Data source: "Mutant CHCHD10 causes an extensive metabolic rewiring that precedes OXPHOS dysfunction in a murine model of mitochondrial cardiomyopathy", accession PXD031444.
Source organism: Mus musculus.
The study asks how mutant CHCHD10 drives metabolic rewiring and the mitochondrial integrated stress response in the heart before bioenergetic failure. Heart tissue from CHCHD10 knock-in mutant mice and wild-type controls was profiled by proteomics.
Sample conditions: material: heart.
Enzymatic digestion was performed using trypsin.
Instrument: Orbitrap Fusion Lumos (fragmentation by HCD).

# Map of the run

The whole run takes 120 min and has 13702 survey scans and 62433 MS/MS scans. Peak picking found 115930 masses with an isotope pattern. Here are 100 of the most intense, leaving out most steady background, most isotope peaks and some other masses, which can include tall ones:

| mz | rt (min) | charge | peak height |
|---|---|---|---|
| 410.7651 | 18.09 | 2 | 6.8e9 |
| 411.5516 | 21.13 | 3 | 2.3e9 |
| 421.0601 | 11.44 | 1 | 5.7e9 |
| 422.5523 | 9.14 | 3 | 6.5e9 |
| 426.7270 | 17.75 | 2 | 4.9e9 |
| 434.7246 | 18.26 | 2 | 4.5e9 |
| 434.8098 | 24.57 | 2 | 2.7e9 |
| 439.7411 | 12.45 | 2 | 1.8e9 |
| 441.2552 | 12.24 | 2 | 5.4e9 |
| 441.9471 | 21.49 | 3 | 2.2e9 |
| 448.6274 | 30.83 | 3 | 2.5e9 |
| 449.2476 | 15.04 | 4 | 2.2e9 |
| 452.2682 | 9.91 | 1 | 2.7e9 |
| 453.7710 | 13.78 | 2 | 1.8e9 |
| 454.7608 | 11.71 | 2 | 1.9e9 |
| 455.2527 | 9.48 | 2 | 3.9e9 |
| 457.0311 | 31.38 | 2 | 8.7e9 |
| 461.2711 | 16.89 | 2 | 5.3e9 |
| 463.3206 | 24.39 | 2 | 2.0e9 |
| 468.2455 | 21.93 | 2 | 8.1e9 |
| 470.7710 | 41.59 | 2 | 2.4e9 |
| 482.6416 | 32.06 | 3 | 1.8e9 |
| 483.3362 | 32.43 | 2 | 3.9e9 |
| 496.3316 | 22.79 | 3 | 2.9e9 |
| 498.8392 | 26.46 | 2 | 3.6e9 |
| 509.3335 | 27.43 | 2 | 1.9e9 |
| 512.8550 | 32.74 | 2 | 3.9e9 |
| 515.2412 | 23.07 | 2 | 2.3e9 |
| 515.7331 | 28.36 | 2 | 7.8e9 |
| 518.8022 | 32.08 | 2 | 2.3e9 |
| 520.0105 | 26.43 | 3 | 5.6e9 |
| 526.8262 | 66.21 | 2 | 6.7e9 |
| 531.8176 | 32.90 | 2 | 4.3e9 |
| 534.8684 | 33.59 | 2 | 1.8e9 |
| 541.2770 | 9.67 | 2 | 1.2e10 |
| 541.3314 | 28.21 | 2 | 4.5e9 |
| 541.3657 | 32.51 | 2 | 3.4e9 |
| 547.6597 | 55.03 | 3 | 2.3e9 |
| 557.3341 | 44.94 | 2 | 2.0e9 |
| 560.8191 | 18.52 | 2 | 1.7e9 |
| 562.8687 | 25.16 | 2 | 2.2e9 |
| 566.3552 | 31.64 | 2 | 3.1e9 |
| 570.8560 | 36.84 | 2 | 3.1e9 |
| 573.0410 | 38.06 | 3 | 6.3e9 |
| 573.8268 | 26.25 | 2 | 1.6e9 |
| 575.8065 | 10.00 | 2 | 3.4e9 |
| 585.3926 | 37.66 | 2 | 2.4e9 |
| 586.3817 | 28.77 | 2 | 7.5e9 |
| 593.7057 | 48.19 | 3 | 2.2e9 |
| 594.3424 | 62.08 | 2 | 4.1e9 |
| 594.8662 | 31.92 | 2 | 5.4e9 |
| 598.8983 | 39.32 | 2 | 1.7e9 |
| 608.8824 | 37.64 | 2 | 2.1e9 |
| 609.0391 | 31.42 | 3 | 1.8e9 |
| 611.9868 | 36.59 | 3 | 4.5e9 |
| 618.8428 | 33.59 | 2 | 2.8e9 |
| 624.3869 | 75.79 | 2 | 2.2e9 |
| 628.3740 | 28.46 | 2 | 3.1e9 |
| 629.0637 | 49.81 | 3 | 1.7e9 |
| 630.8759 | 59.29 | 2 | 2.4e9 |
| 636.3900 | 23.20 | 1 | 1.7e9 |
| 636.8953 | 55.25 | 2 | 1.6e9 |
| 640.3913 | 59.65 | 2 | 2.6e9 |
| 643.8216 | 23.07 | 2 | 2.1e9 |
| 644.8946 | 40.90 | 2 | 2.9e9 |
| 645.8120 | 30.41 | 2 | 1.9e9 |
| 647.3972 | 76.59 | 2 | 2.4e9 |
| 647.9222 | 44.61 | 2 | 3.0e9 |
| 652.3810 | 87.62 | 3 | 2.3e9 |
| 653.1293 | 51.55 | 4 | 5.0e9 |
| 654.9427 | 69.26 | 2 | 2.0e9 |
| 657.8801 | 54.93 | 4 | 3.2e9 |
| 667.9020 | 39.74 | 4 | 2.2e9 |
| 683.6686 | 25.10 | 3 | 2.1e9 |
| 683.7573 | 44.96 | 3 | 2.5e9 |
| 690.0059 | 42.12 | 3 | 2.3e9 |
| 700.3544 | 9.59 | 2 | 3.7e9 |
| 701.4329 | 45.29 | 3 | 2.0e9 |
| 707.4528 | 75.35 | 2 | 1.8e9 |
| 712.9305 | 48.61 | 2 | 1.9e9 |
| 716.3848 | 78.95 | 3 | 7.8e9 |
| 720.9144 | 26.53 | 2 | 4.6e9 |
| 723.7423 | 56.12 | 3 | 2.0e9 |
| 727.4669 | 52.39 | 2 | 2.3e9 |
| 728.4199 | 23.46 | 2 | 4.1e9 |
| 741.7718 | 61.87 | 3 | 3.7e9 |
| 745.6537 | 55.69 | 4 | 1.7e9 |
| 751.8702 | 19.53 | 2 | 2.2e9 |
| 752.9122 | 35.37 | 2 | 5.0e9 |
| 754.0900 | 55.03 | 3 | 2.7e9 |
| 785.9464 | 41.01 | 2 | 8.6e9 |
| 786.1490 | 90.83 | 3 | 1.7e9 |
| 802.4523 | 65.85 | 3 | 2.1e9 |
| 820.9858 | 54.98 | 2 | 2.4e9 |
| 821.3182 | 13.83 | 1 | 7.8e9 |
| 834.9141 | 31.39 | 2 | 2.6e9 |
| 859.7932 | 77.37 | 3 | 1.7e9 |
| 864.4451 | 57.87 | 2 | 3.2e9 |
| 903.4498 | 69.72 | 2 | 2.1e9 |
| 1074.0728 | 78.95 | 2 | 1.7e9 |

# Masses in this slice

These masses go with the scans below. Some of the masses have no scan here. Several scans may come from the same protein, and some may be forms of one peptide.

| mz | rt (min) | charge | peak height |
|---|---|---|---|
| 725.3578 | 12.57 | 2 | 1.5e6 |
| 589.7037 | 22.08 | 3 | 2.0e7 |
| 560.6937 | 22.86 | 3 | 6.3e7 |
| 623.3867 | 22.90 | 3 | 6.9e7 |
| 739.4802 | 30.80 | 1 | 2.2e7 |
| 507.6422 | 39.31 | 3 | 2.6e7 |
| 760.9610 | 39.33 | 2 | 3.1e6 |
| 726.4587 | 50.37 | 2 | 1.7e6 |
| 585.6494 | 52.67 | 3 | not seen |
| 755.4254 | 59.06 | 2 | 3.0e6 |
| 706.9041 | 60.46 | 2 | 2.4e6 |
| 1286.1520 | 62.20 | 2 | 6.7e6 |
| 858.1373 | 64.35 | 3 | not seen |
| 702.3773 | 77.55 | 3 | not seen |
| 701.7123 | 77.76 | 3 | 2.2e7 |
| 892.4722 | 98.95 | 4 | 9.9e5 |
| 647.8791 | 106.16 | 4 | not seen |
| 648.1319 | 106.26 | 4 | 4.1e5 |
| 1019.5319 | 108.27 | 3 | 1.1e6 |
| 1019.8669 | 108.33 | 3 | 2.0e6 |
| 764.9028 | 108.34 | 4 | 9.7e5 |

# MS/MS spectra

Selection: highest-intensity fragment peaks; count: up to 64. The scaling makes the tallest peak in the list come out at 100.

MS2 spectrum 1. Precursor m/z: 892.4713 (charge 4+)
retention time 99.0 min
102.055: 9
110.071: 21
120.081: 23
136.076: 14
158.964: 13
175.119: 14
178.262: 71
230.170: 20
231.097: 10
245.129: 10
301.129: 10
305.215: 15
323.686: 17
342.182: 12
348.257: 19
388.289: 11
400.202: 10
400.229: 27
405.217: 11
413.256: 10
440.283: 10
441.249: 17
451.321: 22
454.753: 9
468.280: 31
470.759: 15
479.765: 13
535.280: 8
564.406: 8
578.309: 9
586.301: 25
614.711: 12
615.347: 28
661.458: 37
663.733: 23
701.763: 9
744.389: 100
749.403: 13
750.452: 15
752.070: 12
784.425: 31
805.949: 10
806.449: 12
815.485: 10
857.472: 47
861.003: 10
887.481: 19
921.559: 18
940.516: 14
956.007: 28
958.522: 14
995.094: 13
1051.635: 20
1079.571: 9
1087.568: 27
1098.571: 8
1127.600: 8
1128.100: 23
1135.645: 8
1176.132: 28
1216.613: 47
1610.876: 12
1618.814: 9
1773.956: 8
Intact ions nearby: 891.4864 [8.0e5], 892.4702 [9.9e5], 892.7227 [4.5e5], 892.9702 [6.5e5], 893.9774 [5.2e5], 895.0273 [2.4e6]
Call: [TMTpro]-YFEITEEPPFVHYLNTFSSK[TMTpro]EPQR (high, 99%)
Assigned peaks: 175.12 (y1 +R), 400.23 (y3 +PQ), 1135.65 (y7), 749.40 (y10²⁺ +NTF), 1610.88 (y11 +L), 805.95 (y11²⁺), 1773.96 (y12 +Y), 887.48 (y12²⁺), 956.01 (y13²⁺ +H), 1127.60 (y16²⁺ +PFV), 752.07 (y16³⁺), 1176.13 (y17²⁺ +P), 784.43 (y17³⁺), 468.28 (b1 +[TMTpro]-Y), 615.35 (b2 +F), 744.39 (b3 +E), 857.47 (b4 +I), 958.52 (b5 +T), 1087.57 (b6 +E), 1216.61 (b7 +E), 940.52 (b5-H2O), 440.28 (a1), 231.10 (internal TE), 245.13 (internal PF), 301.13 (internal HY), 342.18 (internal PPF), 441.25 (internal PPFV), 578.31 (internal PPFVH), 102.06 (immonium E), 110.07 (immonium H), 120.08 (immonium F), 136.08 (immonium Y), 305.22 (tag ion), 806.45 (y11²⁺ M+1)

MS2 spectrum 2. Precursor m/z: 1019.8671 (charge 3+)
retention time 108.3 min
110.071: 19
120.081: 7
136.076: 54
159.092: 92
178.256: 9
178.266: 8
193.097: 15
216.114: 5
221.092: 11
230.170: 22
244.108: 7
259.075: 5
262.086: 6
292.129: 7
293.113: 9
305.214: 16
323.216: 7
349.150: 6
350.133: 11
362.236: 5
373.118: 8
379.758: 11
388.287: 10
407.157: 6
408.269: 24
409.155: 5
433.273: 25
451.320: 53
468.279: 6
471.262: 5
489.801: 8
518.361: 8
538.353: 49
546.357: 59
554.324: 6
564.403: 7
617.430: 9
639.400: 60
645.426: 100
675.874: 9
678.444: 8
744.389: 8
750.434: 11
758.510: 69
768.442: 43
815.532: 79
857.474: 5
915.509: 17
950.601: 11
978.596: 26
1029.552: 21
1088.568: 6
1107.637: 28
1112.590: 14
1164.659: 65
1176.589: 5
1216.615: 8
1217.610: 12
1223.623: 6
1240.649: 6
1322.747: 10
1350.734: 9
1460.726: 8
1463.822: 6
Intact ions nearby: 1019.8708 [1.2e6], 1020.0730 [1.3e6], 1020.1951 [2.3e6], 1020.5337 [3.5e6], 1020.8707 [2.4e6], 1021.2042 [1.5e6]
Call: [TMTpro]-YFEITEEPPFVHYLN[Deamidated]TFSSK[TMTpro] (very low, 25%); or [TMTpro]-YFEITEEPPFVHYLNTFSSK[TMTpro] picked at isotope +1 (very low, 15%); or something else (low, 60%)
The 1 Da shift has two readings: isotope or deamidation.
Assigned peaks (best match): 451.32 (y1 +K[TMTpro]), 538.35 (y2 +S), 468.28 (b1 +[TMTpro]-Y), 744.39 (b3 +FE), 857.47 (b4 +I), 1216.62 (b7 +TEE), 110.07 (immonium H), 120.08 (immonium F), 136.08 (immonium Y), 305.21 (tag ion), 1217.61 (b7 M+1)

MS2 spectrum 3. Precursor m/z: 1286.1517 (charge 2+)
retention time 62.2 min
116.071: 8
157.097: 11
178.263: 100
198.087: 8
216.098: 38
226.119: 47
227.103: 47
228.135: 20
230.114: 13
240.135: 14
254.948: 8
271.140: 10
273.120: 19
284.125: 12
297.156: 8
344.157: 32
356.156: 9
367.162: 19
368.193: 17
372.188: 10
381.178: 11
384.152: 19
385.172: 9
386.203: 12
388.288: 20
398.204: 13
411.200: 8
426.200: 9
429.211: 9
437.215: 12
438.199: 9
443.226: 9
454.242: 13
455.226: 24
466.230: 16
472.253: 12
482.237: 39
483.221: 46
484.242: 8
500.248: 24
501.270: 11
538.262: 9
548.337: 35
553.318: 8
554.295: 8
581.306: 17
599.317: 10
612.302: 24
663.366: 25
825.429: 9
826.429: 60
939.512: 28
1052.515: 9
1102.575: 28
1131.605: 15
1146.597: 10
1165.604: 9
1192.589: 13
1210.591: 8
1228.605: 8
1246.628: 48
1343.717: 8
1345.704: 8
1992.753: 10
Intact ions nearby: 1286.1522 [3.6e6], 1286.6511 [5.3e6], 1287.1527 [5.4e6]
Call: GVNTGAVGSYIYDK[TMTpro]DPEGTVQP (fairly high, 90%)
Assigned peaks: 116.07 (y1 +P), 501.27 (y5), 157.10 (b2 +GV), 271.14 (b3 +N), 372.19 (b4 +T), 429.21 (b5 +G), 500.25 (b6 +A), 599.32 (b7 +V), 226.12 (y2-H2O), 227.10 (y2-NH3), 484.24 (y5-NH3), 612.30 (y6-H2O), 411.20 (b5-H2O), 482.24 (b6-H2O), 483.22 (b6-NH3), 581.31 (b7-H2O), 472.25 (a6), 228.14 (internal GAV), 230.11 (internal TGA), 273.12 (internal NTG), 284.13 (internal PEG), 344.16 (internal NTGA), 385.17 (internal PEGT), 386.20 (internal GTVQ), 663.37 (internal DK[TMTpro]D), 826.43 (internal YDK[TMTpro]D)

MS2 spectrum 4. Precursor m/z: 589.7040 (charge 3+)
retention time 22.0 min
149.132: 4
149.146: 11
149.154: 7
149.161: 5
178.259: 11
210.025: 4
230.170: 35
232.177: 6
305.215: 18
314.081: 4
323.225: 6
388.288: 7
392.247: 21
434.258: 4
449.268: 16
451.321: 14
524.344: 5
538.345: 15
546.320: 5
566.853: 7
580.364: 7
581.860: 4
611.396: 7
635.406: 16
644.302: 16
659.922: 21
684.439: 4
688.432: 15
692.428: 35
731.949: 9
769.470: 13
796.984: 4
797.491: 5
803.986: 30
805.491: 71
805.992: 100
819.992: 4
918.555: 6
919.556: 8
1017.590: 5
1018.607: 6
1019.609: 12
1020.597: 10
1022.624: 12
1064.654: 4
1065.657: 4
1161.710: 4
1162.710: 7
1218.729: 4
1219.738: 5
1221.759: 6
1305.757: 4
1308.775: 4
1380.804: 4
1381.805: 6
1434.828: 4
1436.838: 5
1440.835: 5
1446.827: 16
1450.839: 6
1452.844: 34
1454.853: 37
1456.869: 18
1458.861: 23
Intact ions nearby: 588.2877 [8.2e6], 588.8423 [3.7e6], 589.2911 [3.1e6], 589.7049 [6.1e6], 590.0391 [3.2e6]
Call: [TMTpro]-SGPPK[TMTpro]GPSK[TMTpro] (high, 99%)
Assigned peaks: 451.32 (y1 +K[TMTpro]), 635.41 (y3 +PS), 692.43 (y4 +G), 611.40 (y6²⁺ +PK[TMTpro]), 659.92 (y7²⁺ +P), 688.43 (y8²⁺ +G), 392.25 (b1 +[TMTpro]-S), 449.27 (b2 +G), 546.32 (b3 +P), 566.85 (b6²⁺ +PK[TMTpro]G), 684.44 (internal GPPK[TMTpro]), 305.22 (tag ion)

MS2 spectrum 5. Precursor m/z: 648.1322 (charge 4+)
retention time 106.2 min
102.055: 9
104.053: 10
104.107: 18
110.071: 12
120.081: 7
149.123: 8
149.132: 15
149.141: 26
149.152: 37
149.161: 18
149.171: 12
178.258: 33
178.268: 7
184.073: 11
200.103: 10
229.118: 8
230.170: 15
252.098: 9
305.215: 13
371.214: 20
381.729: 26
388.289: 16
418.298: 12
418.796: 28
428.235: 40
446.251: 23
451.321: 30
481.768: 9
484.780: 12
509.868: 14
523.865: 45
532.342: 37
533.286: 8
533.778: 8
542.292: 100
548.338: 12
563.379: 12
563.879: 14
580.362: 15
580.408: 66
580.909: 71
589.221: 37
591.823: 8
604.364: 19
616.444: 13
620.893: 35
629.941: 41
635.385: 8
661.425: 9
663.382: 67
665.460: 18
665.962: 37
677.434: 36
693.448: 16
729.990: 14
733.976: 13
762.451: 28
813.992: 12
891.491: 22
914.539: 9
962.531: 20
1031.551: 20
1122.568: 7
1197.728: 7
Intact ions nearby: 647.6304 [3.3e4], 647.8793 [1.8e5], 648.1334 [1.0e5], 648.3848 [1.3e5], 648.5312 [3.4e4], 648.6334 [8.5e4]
Call: [TMTpro]-LNMVEAC[Carbamidomethyl]LLDK[TMTpro]LEK[TMTpro] picked at isotope +1 (high, 99%)
Assigned peaks: 451.32 (y1 +K[TMTpro]), 580.36 (y2 +E), 693.45 (y3 +L), 563.38 (y4²⁺ +K[TMTpro]), 620.89 (y5²⁺ +D), 677.43 (y6²⁺ +L), 733.98 (y7²⁺ +L), 813.99 (y8²⁺ +C[Carbamidomethyl]), 418.30 (b1 +[TMTpro]-L), 532.34 (b2 +N), 663.38 (b3 +M), 762.45 (b4 +V), 891.49 (b5 +E), 962.53 (b6 +A), 1122.57 (b7 +C[Carbamidomethyl]), 635.39 (a3), 661.43 (internal LDK[TMTpro]), 102.06 (immonium E), 104.05 (immonium M), 305.22 (tag ion), 563.88 (y4²⁺ M+1)

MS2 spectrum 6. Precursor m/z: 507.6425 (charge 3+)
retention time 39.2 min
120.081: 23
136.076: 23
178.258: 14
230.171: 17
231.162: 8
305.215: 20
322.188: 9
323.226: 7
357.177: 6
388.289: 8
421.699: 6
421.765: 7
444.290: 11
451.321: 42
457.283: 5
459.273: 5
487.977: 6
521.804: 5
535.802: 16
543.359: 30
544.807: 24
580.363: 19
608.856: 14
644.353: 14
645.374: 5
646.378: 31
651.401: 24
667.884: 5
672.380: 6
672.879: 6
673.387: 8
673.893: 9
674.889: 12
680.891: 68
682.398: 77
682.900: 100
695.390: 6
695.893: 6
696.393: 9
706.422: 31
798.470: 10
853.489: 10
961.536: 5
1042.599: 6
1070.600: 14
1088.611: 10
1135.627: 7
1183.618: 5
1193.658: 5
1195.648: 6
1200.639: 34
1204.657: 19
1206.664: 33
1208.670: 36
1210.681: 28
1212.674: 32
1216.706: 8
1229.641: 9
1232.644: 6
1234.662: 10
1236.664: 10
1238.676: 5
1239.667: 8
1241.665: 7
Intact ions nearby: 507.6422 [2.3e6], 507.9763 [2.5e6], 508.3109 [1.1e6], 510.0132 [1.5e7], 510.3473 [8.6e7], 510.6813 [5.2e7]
Call: [TMTpro]-RVYFAEK[TMTpro] (high, 99%)
Assigned peaks: 451.32 (y1 +K[TMTpro]), 580.36 (y2 +E), 651.40 (y3 +A), 798.47 (y4 +F), 961.54 (y5 +Y), 231.16 (b1²⁺ +[TMTpro]-R), 1070.60 (b6), 535.80 (b6²⁺), 1042.60 (y6-H2O), 521.80 (y6-H2O²⁺), 543.36 (b2-NH3), 706.42 (b3-NH3), 853.49 (b4-NH3), 120.08 (immonium F), 136.08 (immonium Y), 305.22 (tag ion)

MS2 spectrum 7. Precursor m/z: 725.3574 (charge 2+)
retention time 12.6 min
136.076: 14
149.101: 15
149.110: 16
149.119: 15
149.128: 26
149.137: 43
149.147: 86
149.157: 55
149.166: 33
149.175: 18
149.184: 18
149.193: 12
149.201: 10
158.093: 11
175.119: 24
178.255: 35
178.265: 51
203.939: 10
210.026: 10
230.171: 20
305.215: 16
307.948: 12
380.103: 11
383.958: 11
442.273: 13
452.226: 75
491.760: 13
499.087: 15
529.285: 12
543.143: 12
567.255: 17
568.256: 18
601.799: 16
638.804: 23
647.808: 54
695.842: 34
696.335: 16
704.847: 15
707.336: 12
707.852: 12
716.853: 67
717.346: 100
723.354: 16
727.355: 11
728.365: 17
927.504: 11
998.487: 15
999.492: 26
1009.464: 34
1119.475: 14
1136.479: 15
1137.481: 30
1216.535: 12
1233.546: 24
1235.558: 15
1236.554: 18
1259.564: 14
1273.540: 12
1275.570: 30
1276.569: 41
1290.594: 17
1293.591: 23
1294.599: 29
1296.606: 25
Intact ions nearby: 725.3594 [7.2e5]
Call: [TMTpro]-GYSDRDGYGR (medium, 65%); or something else (very low, 35%)
Assigned peaks: 175.12 (y1 +R), 452.23 (y4 +GYG), 567.26 (y5 +D), 723.35 (y6 +R), 727.36 (b4), 998.49 (b6 +RD), 158.09 (y1-NH3), 136.08 (immonium Y), 305.22 (tag ion)

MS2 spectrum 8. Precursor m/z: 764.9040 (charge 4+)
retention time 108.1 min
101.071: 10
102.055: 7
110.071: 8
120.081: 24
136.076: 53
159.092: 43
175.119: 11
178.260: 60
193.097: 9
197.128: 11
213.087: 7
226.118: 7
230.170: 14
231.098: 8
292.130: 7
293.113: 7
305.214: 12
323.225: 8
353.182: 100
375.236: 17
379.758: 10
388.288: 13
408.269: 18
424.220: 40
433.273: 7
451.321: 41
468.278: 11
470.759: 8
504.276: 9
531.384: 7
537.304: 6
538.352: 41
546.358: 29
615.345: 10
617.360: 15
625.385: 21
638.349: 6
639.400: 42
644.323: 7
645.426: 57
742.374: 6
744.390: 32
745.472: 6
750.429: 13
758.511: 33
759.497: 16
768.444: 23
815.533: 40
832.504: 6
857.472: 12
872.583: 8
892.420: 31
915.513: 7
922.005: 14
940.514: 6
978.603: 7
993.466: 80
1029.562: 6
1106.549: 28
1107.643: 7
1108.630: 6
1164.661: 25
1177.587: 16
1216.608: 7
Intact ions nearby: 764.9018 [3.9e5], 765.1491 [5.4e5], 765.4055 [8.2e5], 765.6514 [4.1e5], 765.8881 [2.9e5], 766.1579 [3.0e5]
Compared with scan 1, this peptide measures about 510.27 Da lighter. The peaks in common include scan 1's b1, b2, b3, b4 and b7. Moved by the same mass: that scan's y7 to 625.39 (y3 here).
Call: [TMTpro]-YFEITEEPPFVHYLNTFSSK[TMTpro] (fairly high, 90%)
Assigned peaks: 451.32 (y1 +K[TMTpro]), 538.35 (y2 +S), 625.39 (y3 +S), 468.28 (b1 +[TMTpro]-Y), 615.35 (b2 +F), 744.39 (b3 +E), 857.47 (b4 +I), 1216.61 (b7 +TEE), 940.51 (b5-H2O), 644.32 (internal PFVHY), 102.06 (immonium E), 110.07 (immonium H), 120.08 (immonium F), 136.08 (immonium Y), 305.21 (tag ion)
Probable second peptide in the scan: [TMTpro]-GALVLGYEGWLAGYQM[Oxidation]NFETSK[TMTpro] [z=4] - 433.27 (b2), 546.36 (b3), 639.40 (y3), 645.43 (b4), 758.51 (b5), 768.44 (y4), 815.53 (b6), 915.51 (y5), 1029.56 (y6), 1107.64 (b8), 1164.66 (b9)

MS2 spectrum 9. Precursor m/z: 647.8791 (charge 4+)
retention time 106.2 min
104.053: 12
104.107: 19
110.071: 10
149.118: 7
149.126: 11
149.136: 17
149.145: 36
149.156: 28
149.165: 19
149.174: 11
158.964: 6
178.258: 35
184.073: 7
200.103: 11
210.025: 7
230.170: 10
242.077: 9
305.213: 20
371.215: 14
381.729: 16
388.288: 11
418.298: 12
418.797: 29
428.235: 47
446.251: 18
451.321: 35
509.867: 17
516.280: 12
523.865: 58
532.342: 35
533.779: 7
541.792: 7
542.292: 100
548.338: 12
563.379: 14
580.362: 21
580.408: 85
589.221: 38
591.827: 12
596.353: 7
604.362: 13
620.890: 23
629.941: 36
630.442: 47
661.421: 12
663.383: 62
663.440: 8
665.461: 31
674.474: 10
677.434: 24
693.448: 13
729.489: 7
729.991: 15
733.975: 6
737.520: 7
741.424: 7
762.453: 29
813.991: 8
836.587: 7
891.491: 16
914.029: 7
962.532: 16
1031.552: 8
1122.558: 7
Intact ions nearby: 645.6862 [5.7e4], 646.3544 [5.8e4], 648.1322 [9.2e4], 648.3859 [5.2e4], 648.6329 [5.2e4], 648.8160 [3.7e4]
Call: [TMTpro]-LNMVEAC[Carbamidomethyl]LLDK[TMTpro]LEK[TMTpro] (high, 99%)
Assigned peaks: 451.32 (y1 +K[TMTpro]), 580.36 (y2 +E), 693.45 (y3 +L), 563.38 (y4²⁺ +K[TMTpro]), 620.89 (y5²⁺ +D), 677.43 (y6²⁺ +L), 733.98 (y7²⁺ +L), 813.99 (y8²⁺ +C[Carbamidomethyl]), 914.03 (y10²⁺ +EA), 418.30 (b1 +[TMTpro]-L), 532.34 (b2 +N), 663.38 (b3 +M), 762.45 (b4 +V), 891.49 (b5 +E), 962.53 (b6 +A), 1122.56 (b7 +C[Carbamidomethyl]), 661.42 (internal LDK[TMTpro]), 104.05 (immonium M), 305.21 (tag ion)

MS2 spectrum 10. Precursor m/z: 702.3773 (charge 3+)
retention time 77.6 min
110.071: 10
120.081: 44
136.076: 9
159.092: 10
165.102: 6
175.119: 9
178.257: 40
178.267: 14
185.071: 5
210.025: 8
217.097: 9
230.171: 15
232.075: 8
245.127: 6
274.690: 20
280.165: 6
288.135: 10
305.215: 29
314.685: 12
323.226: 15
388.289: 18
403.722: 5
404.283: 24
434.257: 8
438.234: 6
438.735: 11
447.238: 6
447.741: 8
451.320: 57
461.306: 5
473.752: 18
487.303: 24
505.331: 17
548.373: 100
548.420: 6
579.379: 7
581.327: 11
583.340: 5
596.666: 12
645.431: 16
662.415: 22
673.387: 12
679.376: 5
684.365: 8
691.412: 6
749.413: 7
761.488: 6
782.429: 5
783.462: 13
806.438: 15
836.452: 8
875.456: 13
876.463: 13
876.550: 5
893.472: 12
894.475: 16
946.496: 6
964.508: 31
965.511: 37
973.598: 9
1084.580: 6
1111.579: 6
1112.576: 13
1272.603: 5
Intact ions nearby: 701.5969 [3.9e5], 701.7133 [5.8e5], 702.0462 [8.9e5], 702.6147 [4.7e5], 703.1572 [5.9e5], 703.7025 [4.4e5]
Call: [TMTpro]-VTWDSAFC[Carbamidomethyl]AVNPK[TMTpro] picked at isotope +2 (fairly high, 90%)
Assigned peaks: 451.32 (y1 +K[TMTpro]), 548.37 (y2 +P), 274.69 (y2²⁺), 662.42 (y3 +N), 761.49 (y4 +V), 404.28 (b1 +[TMTpro]-V), 505.33 (b2 +T), 691.41 (b3 +W), 806.44 (b4 +D), 893.47 (b5 +S), 964.51 (b6 +A), 1111.58 (b7 +F), 875.46 (b5-H2O), 946.50 (b6-H2O), 232.08 (internal C[Carbamidomethyl]A), 288.14 (internal TW), 120.08 (immonium F), 159.09 (immonium W), 305.22 (tag ion), 876.46 (b5-H2O M+1), 894.48 (b5 M+1), 965.51 (b6 M+1), 1112.58 (b7 M+1)

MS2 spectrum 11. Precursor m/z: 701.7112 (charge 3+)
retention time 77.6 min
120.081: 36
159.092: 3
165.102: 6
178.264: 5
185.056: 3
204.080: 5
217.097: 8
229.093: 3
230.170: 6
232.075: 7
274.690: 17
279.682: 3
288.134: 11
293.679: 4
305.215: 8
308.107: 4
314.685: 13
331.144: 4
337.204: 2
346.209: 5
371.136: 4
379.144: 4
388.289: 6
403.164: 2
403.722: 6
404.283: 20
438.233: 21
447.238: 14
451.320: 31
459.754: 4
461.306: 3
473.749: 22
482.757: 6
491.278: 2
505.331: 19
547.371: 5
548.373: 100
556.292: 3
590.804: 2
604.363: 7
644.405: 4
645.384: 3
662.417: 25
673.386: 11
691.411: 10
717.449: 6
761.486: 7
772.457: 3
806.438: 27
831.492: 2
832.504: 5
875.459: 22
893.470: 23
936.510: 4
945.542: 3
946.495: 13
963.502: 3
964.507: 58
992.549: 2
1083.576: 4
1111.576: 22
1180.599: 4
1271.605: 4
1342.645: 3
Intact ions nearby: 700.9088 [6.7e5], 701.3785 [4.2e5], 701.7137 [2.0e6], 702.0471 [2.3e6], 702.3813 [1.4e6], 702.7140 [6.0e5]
Call: [TMTpro]-VTWDSAFC[Carbamidomethyl]AVNPK[TMTpro] (high, 99%)
Assigned peaks: 451.32 (y1 +K[TMTpro]), 548.37 (y2 +P), 274.69 (y2²⁺), 662.42 (y3 +N), 761.49 (y4 +V), 992.55 (y6 +C[Carbamidomethyl]A), 404.28 (b1 +[TMTpro]-V), 505.33 (b2 +T), 691.41 (b3 +W), 806.44 (b4 +D), 893.47 (b5 +S), 964.51 (b6 +A), 1111.58 (b7 +F), 1271.61 (b8 +C[Carbamidomethyl]), 1342.65 (b9 +A), 644.41 (y3-H2O), 645.38 (y3-NH3), 875.46 (b5-H2O), 946.50 (b6-H2O), 936.51 (a6), 1083.58 (a7), 204.08 (internal C[Carbamidomethyl]A-CO), 232.08 (internal C[Carbamidomethyl]A), 288.13 (internal TW), 308.11 (internal FC[Carbamidomethyl]), 331.14 (internal C[Carbamidomethyl]AV), 379.14 (internal AFC[Carbamidomethyl]), 403.16 (internal TWD), 120.08 (immonium F), 159.09 (immonium W), 305.22 (tag ion)

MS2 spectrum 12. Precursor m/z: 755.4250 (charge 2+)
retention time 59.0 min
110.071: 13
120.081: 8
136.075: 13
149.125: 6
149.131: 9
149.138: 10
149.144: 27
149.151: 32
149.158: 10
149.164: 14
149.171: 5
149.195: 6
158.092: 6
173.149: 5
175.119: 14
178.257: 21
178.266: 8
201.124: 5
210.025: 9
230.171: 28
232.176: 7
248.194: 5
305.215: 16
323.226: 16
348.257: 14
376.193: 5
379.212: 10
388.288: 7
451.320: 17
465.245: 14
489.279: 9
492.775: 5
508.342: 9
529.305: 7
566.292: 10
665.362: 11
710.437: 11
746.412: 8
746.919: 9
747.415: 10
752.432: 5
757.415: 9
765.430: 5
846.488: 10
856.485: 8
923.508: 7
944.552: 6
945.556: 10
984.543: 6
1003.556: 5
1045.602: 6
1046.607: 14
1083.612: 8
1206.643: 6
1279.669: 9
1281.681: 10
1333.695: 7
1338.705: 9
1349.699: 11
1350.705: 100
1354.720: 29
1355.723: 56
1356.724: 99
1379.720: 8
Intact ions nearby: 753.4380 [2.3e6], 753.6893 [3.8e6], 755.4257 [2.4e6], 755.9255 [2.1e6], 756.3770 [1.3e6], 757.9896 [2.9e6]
Call: [TMTpro]-C[Carbamidomethyl]TVVASVLGSGR (fairly high, 90%)
Assigned peaks: 175.12 (y1 +R), 376.19 (y4 +GSG), 489.28 (y5 +L), 746.41 (y8 +ASV), 944.55 (y10 +VV), 1045.60 (y11 +T), 465.25 (b1 +[TMTpro]-C[Carbamidomethyl]), 566.29 (b2 +T), 665.36 (b3 +V), 158.09 (y1-NH3), 1003.56 (b7-H2O), 305.22 (tag ion)

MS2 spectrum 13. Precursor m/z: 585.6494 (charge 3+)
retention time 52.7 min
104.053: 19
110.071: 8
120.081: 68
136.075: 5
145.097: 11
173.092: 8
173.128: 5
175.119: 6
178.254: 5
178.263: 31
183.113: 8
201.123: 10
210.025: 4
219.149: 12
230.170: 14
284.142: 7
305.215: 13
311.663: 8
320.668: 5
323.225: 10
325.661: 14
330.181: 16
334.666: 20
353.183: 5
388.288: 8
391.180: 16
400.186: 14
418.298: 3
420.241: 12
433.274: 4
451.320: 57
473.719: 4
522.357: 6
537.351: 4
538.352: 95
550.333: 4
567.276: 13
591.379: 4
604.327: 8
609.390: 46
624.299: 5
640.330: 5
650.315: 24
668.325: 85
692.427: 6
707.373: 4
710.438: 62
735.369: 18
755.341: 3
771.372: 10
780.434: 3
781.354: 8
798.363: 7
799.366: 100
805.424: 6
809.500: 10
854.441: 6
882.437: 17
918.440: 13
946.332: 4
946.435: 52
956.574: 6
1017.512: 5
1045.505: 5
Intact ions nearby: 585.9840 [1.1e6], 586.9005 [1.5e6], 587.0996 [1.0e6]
Call: [TMTpro]-DM[Oxidation]TMFVTASK[TMTpro] (high, 99%)
Assigned peaks: 451.32 (y1 +K[TMTpro]), 538.35 (y2 +S), 609.39 (y3 +A), 710.44 (y4 +T), 809.50 (y5 +V), 956.57 (y6 +F), 420.24 (b1 +[TMTpro]-D), 567.28 (b2 +M[Oxidation]), 668.33 (b3 +T), 799.37 (b4 +M), 946.44 (b5 +F), 1045.51 (b6 +V), 591.38 (y3-H2O), 692.43 (y4-H2O), 604.33 (b3-CH4SO), 650.32 (b3-H2O), 735.37 (b4-CH4SO), 781.35 (b4-H2O), 882.44 (b5-CH4SO), 640.33 (a3), 771.37 (a4), 918.44 (a5), 1017.51 (a6), 145.10 (internal TA-CO), 173.09 (internal TA), 173.13 (internal VT-CO), 183.11 (internal VT-H2O), 201.12 (internal VT), 104.05 (immonium M), 120.08 (immonium F), 305.22 (tag ion)

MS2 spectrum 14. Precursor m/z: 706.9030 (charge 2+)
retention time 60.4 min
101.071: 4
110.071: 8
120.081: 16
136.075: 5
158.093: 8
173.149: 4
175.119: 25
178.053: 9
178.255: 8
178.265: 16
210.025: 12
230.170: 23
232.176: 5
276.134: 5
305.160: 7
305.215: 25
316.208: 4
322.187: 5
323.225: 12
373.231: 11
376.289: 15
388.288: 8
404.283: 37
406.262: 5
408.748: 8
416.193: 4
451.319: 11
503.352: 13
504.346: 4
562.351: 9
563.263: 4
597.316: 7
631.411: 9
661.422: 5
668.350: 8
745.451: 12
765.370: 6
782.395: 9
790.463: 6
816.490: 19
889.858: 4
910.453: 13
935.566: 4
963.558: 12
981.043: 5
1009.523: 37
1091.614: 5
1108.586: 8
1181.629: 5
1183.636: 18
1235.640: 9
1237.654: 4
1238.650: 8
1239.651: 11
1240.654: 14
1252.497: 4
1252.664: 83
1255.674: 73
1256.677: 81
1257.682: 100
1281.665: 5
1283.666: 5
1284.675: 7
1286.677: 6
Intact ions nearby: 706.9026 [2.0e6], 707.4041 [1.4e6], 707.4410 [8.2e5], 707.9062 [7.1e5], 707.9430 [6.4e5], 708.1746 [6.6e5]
Call: [TMTpro]-VVQNAFQFR (high, 99%)
Assigned peaks: 175.12 (y1 +R), 322.19 (y2 +F), 597.32 (y4 +FQ), 668.35 (y5 +A), 782.40 (y6 +N), 910.45 (y7 +Q), 1009.52 (y8 +V), 404.28 (b1 +[TMTpro]-V), 503.35 (b2 +V), 631.41 (b3 +Q), 745.45 (b4 +N), 816.49 (b5 +A), 963.56 (b6 +F), 1091.61 (b7 +Q), 158.09 (y1-NH3), 305.16 (y2-NH3), 765.37 (y6-NH3), 376.29 (a1), 935.57 (a6), 101.07 (immonium Q), 120.08 (immonium F), 305.22 (tag ion)

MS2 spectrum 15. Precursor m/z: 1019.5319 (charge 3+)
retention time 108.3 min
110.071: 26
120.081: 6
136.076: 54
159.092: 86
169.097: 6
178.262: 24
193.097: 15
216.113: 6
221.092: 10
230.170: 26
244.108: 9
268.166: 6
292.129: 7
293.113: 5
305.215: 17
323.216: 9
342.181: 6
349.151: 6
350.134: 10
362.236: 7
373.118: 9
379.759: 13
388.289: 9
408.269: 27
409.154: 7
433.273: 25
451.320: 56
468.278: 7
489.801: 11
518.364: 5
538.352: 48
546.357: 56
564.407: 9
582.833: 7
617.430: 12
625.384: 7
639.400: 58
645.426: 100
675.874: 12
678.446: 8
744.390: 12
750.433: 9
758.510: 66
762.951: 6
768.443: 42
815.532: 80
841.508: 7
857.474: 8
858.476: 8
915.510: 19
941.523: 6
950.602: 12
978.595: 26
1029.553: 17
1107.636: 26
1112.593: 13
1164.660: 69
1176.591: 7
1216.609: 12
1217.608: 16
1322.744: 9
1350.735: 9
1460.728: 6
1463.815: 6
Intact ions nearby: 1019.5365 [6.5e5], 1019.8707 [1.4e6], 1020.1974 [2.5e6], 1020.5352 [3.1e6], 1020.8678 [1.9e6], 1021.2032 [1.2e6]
The same neutral mass as scan 8, at another charge and at about the same time. Recurring here: scan 8's b1, b3, b4, b7, y1, y2 and y3.
Call: [TMTpro]-YFEITEEPPFVHYLNTFSSK[TMTpro] (fairly high, 90%)
Assigned peaks: 451.32 (y1 +K[TMTpro]), 538.35 (y2 +S), 625.38 (y3 +S), 468.28 (b1 +[TMTpro]-Y), 744.39 (b3 +FE), 857.47 (b4 +I), 1216.61 (b7 +TEE), 110.07 (immonium H), 120.08 (immonium F), 136.08 (immonium Y), 305.22 (tag ion), 858.48 (b4 M+1), 1217.61 (b7 M+1)
Probable second peptide in the scan: [TMTpro]-GALVLGYEGWLAGYQM[Oxidation]NFETSK[TMTpro] [z=3] - 433.27 (b2), 546.36 (b3), 639.40 (y3), 645.43 (b4), 758.51 (b5), 768.44 (y4), 815.53 (b6), 915.51 (y5), 978.60 (b7), 1029.55 (y6), 1107.64 (b8), 1164.66 (b9), 1176.59 (y7), 1350.74 (b10), 1463.82 (b11)

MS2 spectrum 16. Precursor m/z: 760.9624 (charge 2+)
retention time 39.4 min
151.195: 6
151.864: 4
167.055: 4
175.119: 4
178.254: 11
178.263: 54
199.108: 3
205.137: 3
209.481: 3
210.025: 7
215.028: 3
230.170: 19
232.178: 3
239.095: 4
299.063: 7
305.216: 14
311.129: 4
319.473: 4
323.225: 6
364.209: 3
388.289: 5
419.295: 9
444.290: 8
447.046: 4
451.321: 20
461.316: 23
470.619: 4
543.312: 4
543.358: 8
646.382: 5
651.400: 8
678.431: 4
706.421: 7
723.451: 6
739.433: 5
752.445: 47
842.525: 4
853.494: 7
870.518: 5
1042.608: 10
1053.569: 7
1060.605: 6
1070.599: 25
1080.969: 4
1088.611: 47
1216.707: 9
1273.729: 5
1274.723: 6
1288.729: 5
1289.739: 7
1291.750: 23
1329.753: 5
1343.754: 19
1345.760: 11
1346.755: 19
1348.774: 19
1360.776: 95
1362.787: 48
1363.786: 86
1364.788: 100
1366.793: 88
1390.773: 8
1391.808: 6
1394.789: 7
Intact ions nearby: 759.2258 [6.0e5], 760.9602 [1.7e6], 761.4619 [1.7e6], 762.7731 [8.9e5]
The same neutral mass as scan 6, at another charge and at about the same time. Shared peaks include scan 6's b6, y1 and y3.
Call: [TMTpro]-RVYFAEK[TMTpro] (fairly high, 90%)
Assigned peaks: 451.32 (y1 +K[TMTpro]), 651.40 (y3 +AE), 1060.61 (y6 +VYF), 461.32 (b1 +[TMTpro]-R), 723.45 (b3 +VY), 870.52 (b4 +F), 1070.60 (b6 +AE), 543.36 (b2-NH3), 706.42 (b3-NH3), 853.49 (b4-NH3), 1053.57 (b6-NH3), 842.53 (a4), 1042.61 (a6), 752.45 (prec-NH3²⁺), 305.22 (tag ion)

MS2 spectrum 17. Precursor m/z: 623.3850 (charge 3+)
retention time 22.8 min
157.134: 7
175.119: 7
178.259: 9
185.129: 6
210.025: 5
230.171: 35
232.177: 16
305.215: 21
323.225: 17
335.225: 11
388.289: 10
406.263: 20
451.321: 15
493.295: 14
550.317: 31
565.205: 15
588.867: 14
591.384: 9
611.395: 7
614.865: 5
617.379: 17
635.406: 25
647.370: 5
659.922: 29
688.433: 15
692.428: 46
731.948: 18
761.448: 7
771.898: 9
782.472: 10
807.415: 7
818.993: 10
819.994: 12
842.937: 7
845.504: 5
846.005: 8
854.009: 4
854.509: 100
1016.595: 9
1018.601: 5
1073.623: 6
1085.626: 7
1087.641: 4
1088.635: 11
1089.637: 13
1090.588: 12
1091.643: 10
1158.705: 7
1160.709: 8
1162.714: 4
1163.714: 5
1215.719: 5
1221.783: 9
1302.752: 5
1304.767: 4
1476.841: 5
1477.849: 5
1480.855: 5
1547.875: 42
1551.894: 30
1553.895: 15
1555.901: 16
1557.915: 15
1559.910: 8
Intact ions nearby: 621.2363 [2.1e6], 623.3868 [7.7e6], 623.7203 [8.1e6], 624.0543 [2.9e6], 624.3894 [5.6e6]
Relative to scan 4, this peptide measures about 101.04 Da heavier. Shared peaks include that scan's y1, y3, y4, y6²⁺, y7²⁺ and y8²⁺. Shifted by that mass, divided by the ion's charge: that scan's b1 to 493.30 (b2 here), b2 to 550.32 (b3 here), b3 to 647.37 (b4 here), b6²⁺ to 617.38 (b7²⁺ here).
Call: [TMTpro]-TSGPPK[TMTpro]GPSK[TMTpro] (high, 99%)
Assigned peaks: 451.32 (y1 +K[TMTpro]), 635.41 (y3 +PS), 692.43 (y4 +G), 1221.78 (y6 +PK[TMTpro]), 611.40 (y6²⁺), 659.92 (y7²⁺ +P), 688.43 (y8²⁺ +G), 731.95 (y9²⁺ +S), 406.26 (b1 +[TMTpro]-T), 493.30 (b2 +S), 550.32 (b3 +G), 647.37 (b4 +P), 588.87 (b6²⁺ +PK[TMTpro]), 617.38 (b7²⁺ +G), 1158.71 (b6-H2O), 305.22 (tag ion)

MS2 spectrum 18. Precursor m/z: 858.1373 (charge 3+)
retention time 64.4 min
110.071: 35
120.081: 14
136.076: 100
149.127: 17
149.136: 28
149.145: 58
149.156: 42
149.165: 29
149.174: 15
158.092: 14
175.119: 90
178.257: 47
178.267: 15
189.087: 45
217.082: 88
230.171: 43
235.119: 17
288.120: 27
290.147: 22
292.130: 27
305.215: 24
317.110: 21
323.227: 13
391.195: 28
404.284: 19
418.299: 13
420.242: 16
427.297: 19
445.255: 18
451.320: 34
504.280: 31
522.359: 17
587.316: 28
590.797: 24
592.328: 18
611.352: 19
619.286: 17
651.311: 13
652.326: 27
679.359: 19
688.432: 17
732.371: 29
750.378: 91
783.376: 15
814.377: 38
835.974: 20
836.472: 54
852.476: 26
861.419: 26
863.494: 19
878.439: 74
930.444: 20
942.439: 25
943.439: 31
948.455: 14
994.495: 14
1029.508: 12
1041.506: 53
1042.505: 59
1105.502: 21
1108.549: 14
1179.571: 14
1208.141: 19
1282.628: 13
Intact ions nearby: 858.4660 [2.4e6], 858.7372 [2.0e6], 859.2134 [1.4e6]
Call: [TMTpro]-DMTMFVTASK[TMTpro]DNTAK[TMTpro] (fairly high, 85%); or something else (very low, 15%)
Assigned peaks: 451.32 (y1 +K[TMTpro]), 522.36 (y2 +A), 852.48 (y5 +DNT), 420.24 (b1 +[TMTpro]-D), 652.33 (b3 +MT), 783.38 (b4 +M), 930.44 (b5 +F), 1029.51 (b6 +V), 120.08 (immonium F), 305.22 (tag ion)

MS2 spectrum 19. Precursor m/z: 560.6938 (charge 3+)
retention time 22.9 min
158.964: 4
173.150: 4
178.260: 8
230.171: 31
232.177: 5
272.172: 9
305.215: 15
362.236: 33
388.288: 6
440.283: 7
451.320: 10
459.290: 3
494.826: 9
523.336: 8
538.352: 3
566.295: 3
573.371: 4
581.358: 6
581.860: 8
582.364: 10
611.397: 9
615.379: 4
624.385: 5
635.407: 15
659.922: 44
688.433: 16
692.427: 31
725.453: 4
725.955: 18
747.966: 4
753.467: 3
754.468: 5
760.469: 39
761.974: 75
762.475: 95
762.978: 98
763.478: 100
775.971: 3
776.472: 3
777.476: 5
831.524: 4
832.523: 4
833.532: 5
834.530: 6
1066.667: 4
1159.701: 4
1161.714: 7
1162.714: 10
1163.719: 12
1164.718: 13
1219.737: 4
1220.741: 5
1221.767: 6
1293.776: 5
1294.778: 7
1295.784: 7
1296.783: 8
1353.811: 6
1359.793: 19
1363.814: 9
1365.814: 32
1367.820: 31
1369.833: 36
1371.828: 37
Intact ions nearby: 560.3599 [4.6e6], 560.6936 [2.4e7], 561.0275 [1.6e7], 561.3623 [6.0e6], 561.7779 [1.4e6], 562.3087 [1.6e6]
Relative to scan 4, the neutral mass is about 87.03 Da lighter. Recurring here: that scan's y1, y3, y4, y6²⁺ and y7²⁺. Shifted by that mass, divided by the ion's charge: scan 4's b2 to 362.24 (b1 here), b3 to 459.29 (b2 here), b6²⁺ to 523.34 (b5²⁺ here).
Call: [TMTpro]-GPPK[TMTpro]GPSK[TMTpro] (high, 99%)
Assigned peaks: 451.32 (y1 +K[TMTpro]), 538.35 (y2 +S), 635.41 (y3 +P), 692.43 (y4 +G), 611.40 (y6²⁺ +PK[TMTpro]), 659.92 (y7²⁺ +P), 440.28 (y7³⁺), 362.24 (b1 +[TMTpro]-G), 459.29 (b2 +P), 494.83 (b4²⁺ +PK[TMTpro]), 523.34 (b5²⁺ +G), 615.38 (b7²⁺ +PS), 305.22 (tag ion)

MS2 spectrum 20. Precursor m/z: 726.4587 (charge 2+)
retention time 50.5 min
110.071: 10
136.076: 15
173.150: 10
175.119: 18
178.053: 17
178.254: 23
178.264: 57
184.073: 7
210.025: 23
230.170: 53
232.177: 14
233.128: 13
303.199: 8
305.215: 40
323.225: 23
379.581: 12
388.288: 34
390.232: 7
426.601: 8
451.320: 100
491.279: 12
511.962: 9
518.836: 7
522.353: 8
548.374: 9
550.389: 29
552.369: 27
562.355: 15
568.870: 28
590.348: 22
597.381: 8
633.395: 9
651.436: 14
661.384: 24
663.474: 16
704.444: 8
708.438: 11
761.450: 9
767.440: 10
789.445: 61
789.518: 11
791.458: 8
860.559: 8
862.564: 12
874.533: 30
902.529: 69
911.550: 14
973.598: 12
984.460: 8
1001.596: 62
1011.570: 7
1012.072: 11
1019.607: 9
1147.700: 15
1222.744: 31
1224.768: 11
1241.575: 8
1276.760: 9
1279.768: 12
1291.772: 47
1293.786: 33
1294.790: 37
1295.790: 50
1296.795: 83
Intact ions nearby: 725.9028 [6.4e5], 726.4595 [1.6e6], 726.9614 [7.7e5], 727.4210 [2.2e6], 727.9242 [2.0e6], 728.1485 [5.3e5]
Call: [TMTpro]-EVGAQLVK[TMTpro] (low, 50%); or [TMTpro]-NLEQLVK[TMTpro] (very low, 5%); or something else (low, 45%)
Another sequence also explains some of the peaks.
Assigned peaks (best match): 451.32 (y1 +K[TMTpro]), 550.39 (y2 +V), 663.47 (y3 +L), 862.56 (y5 +AQ), 590.35 (b3 +[TMTpro]-EVG), 661.38 (b4 +A), 789.45 (b5 +Q), 902.53 (b6 +L), 1001.60 (b7 +V), 562.36 (a3), 633.40 (a4), 761.45 (a5), 874.53 (a6), 973.60 (a7), 305.22 (tag ion)

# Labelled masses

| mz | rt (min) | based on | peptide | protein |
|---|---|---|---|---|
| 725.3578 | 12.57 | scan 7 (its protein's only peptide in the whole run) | [TMTpro]-GYSDRDGYGR (uncertain) | Rbmx, if the peptide is right (rests on one peptide) |
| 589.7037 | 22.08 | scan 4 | [TMTpro]-SGPPK[TMTpro]GPSK[TMTpro] | Crip2 |
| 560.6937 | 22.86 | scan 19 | [TMTpro]-GPPK[TMTpro]GPSK[TMTpro] | Crip2 |
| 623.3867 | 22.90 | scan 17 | [TMTpro]-TSGPPK[TMTpro]GPSK[TMTpro] | Crip2 |
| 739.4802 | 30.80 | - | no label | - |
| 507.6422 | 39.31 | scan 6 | [TMTpro]-RVYFAEK[TMTpro] | Crip2 |
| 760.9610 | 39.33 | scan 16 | [TMTpro]-RVYFAEK[TMTpro] | Crip2 |
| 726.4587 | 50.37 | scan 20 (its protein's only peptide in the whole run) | [TMTpro]-EVGAQLVK[TMTpro] (only a guess) | Scp2d1, if the peptide is right (rests on one peptide) |
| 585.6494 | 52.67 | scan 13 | [TMTpro]-DM[Oxidation]TMFVTASK[TMTpro] | Eif3i |
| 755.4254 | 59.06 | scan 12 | [TMTpro]-C[Carbamidomethyl]TVVASVLGSGR | Nlrx1 |
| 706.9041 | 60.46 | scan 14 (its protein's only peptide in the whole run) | [TMTpro]-VVQNAFQFR | Tfb1m (rests on one peptide) |
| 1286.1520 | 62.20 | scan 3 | GVNTGAVGSYIYDK[TMTpro]DPEGTVQP | Crip2 |
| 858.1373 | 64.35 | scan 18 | [TMTpro]-DMTMFVTASK[TMTpro]DNTAK[TMTpro] | Eif3i |
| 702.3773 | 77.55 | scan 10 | [TMTpro]-VTWDSAFC[Carbamidomethyl]AVNPK[TMTpro] picked at isotope +2 | Coro6 |
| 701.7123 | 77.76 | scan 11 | [TMTpro]-VTWDSAFC[Carbamidomethyl]AVNPK[TMTpro] | Coro6 |
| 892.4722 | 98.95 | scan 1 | [TMTpro]-YFEITEEPPFVHYLNTFSSK[TMTpro]EPQR | Coro6 |
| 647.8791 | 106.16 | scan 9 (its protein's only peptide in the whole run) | [TMTpro]-LNMVEAC[Carbamidomethyl]LLDK[TMTpro]LEK[TMTpro] | Ifi30 (rests on one peptide) |
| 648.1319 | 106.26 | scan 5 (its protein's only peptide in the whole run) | [TMTpro]-LNMVEAC[Carbamidomethyl]LLDK[TMTpro]LEK[TMTpro] picked at isotope +1 | Ifi30 (rests on one peptide) |
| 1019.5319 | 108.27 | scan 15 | [TMTpro]-YFEITEEPPFVHYLNTFSSK[TMTpro] | Coro6 |
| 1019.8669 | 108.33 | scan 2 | [TMTpro]-YFEITEEPPFVHYLN[Deamidated]TFSSK[TMTpro] (only a guess) | Coro6, if the peptide is right |
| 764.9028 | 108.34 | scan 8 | [TMTpro]-YFEITEEPPFVHYLNTFSSK[TMTpro] | Coro6 |

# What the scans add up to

- Scans 1, 8, 10, 11 and 15: 3 peptides of Coronin-6 (Coro6, Q920M5). These scans cover residues 33-45 and 293-316 of its 471 residues. Scan 2 may belong here too.
- Scans 3, 4, 6, 16, 17 and 19: 5 peptides of Cysteine-rich protein 2 (Crip2, Q9DCT8). These scans cover residues 103-112, 132-138 and 187-208 of its 208 residues.
- Scans 13 and 18: 2 peptides of Eukaryotic translation initiation factor 3 subunit I (Eif3i, Q9QZD9). These scans cover residues 199-213 of its 325 residues.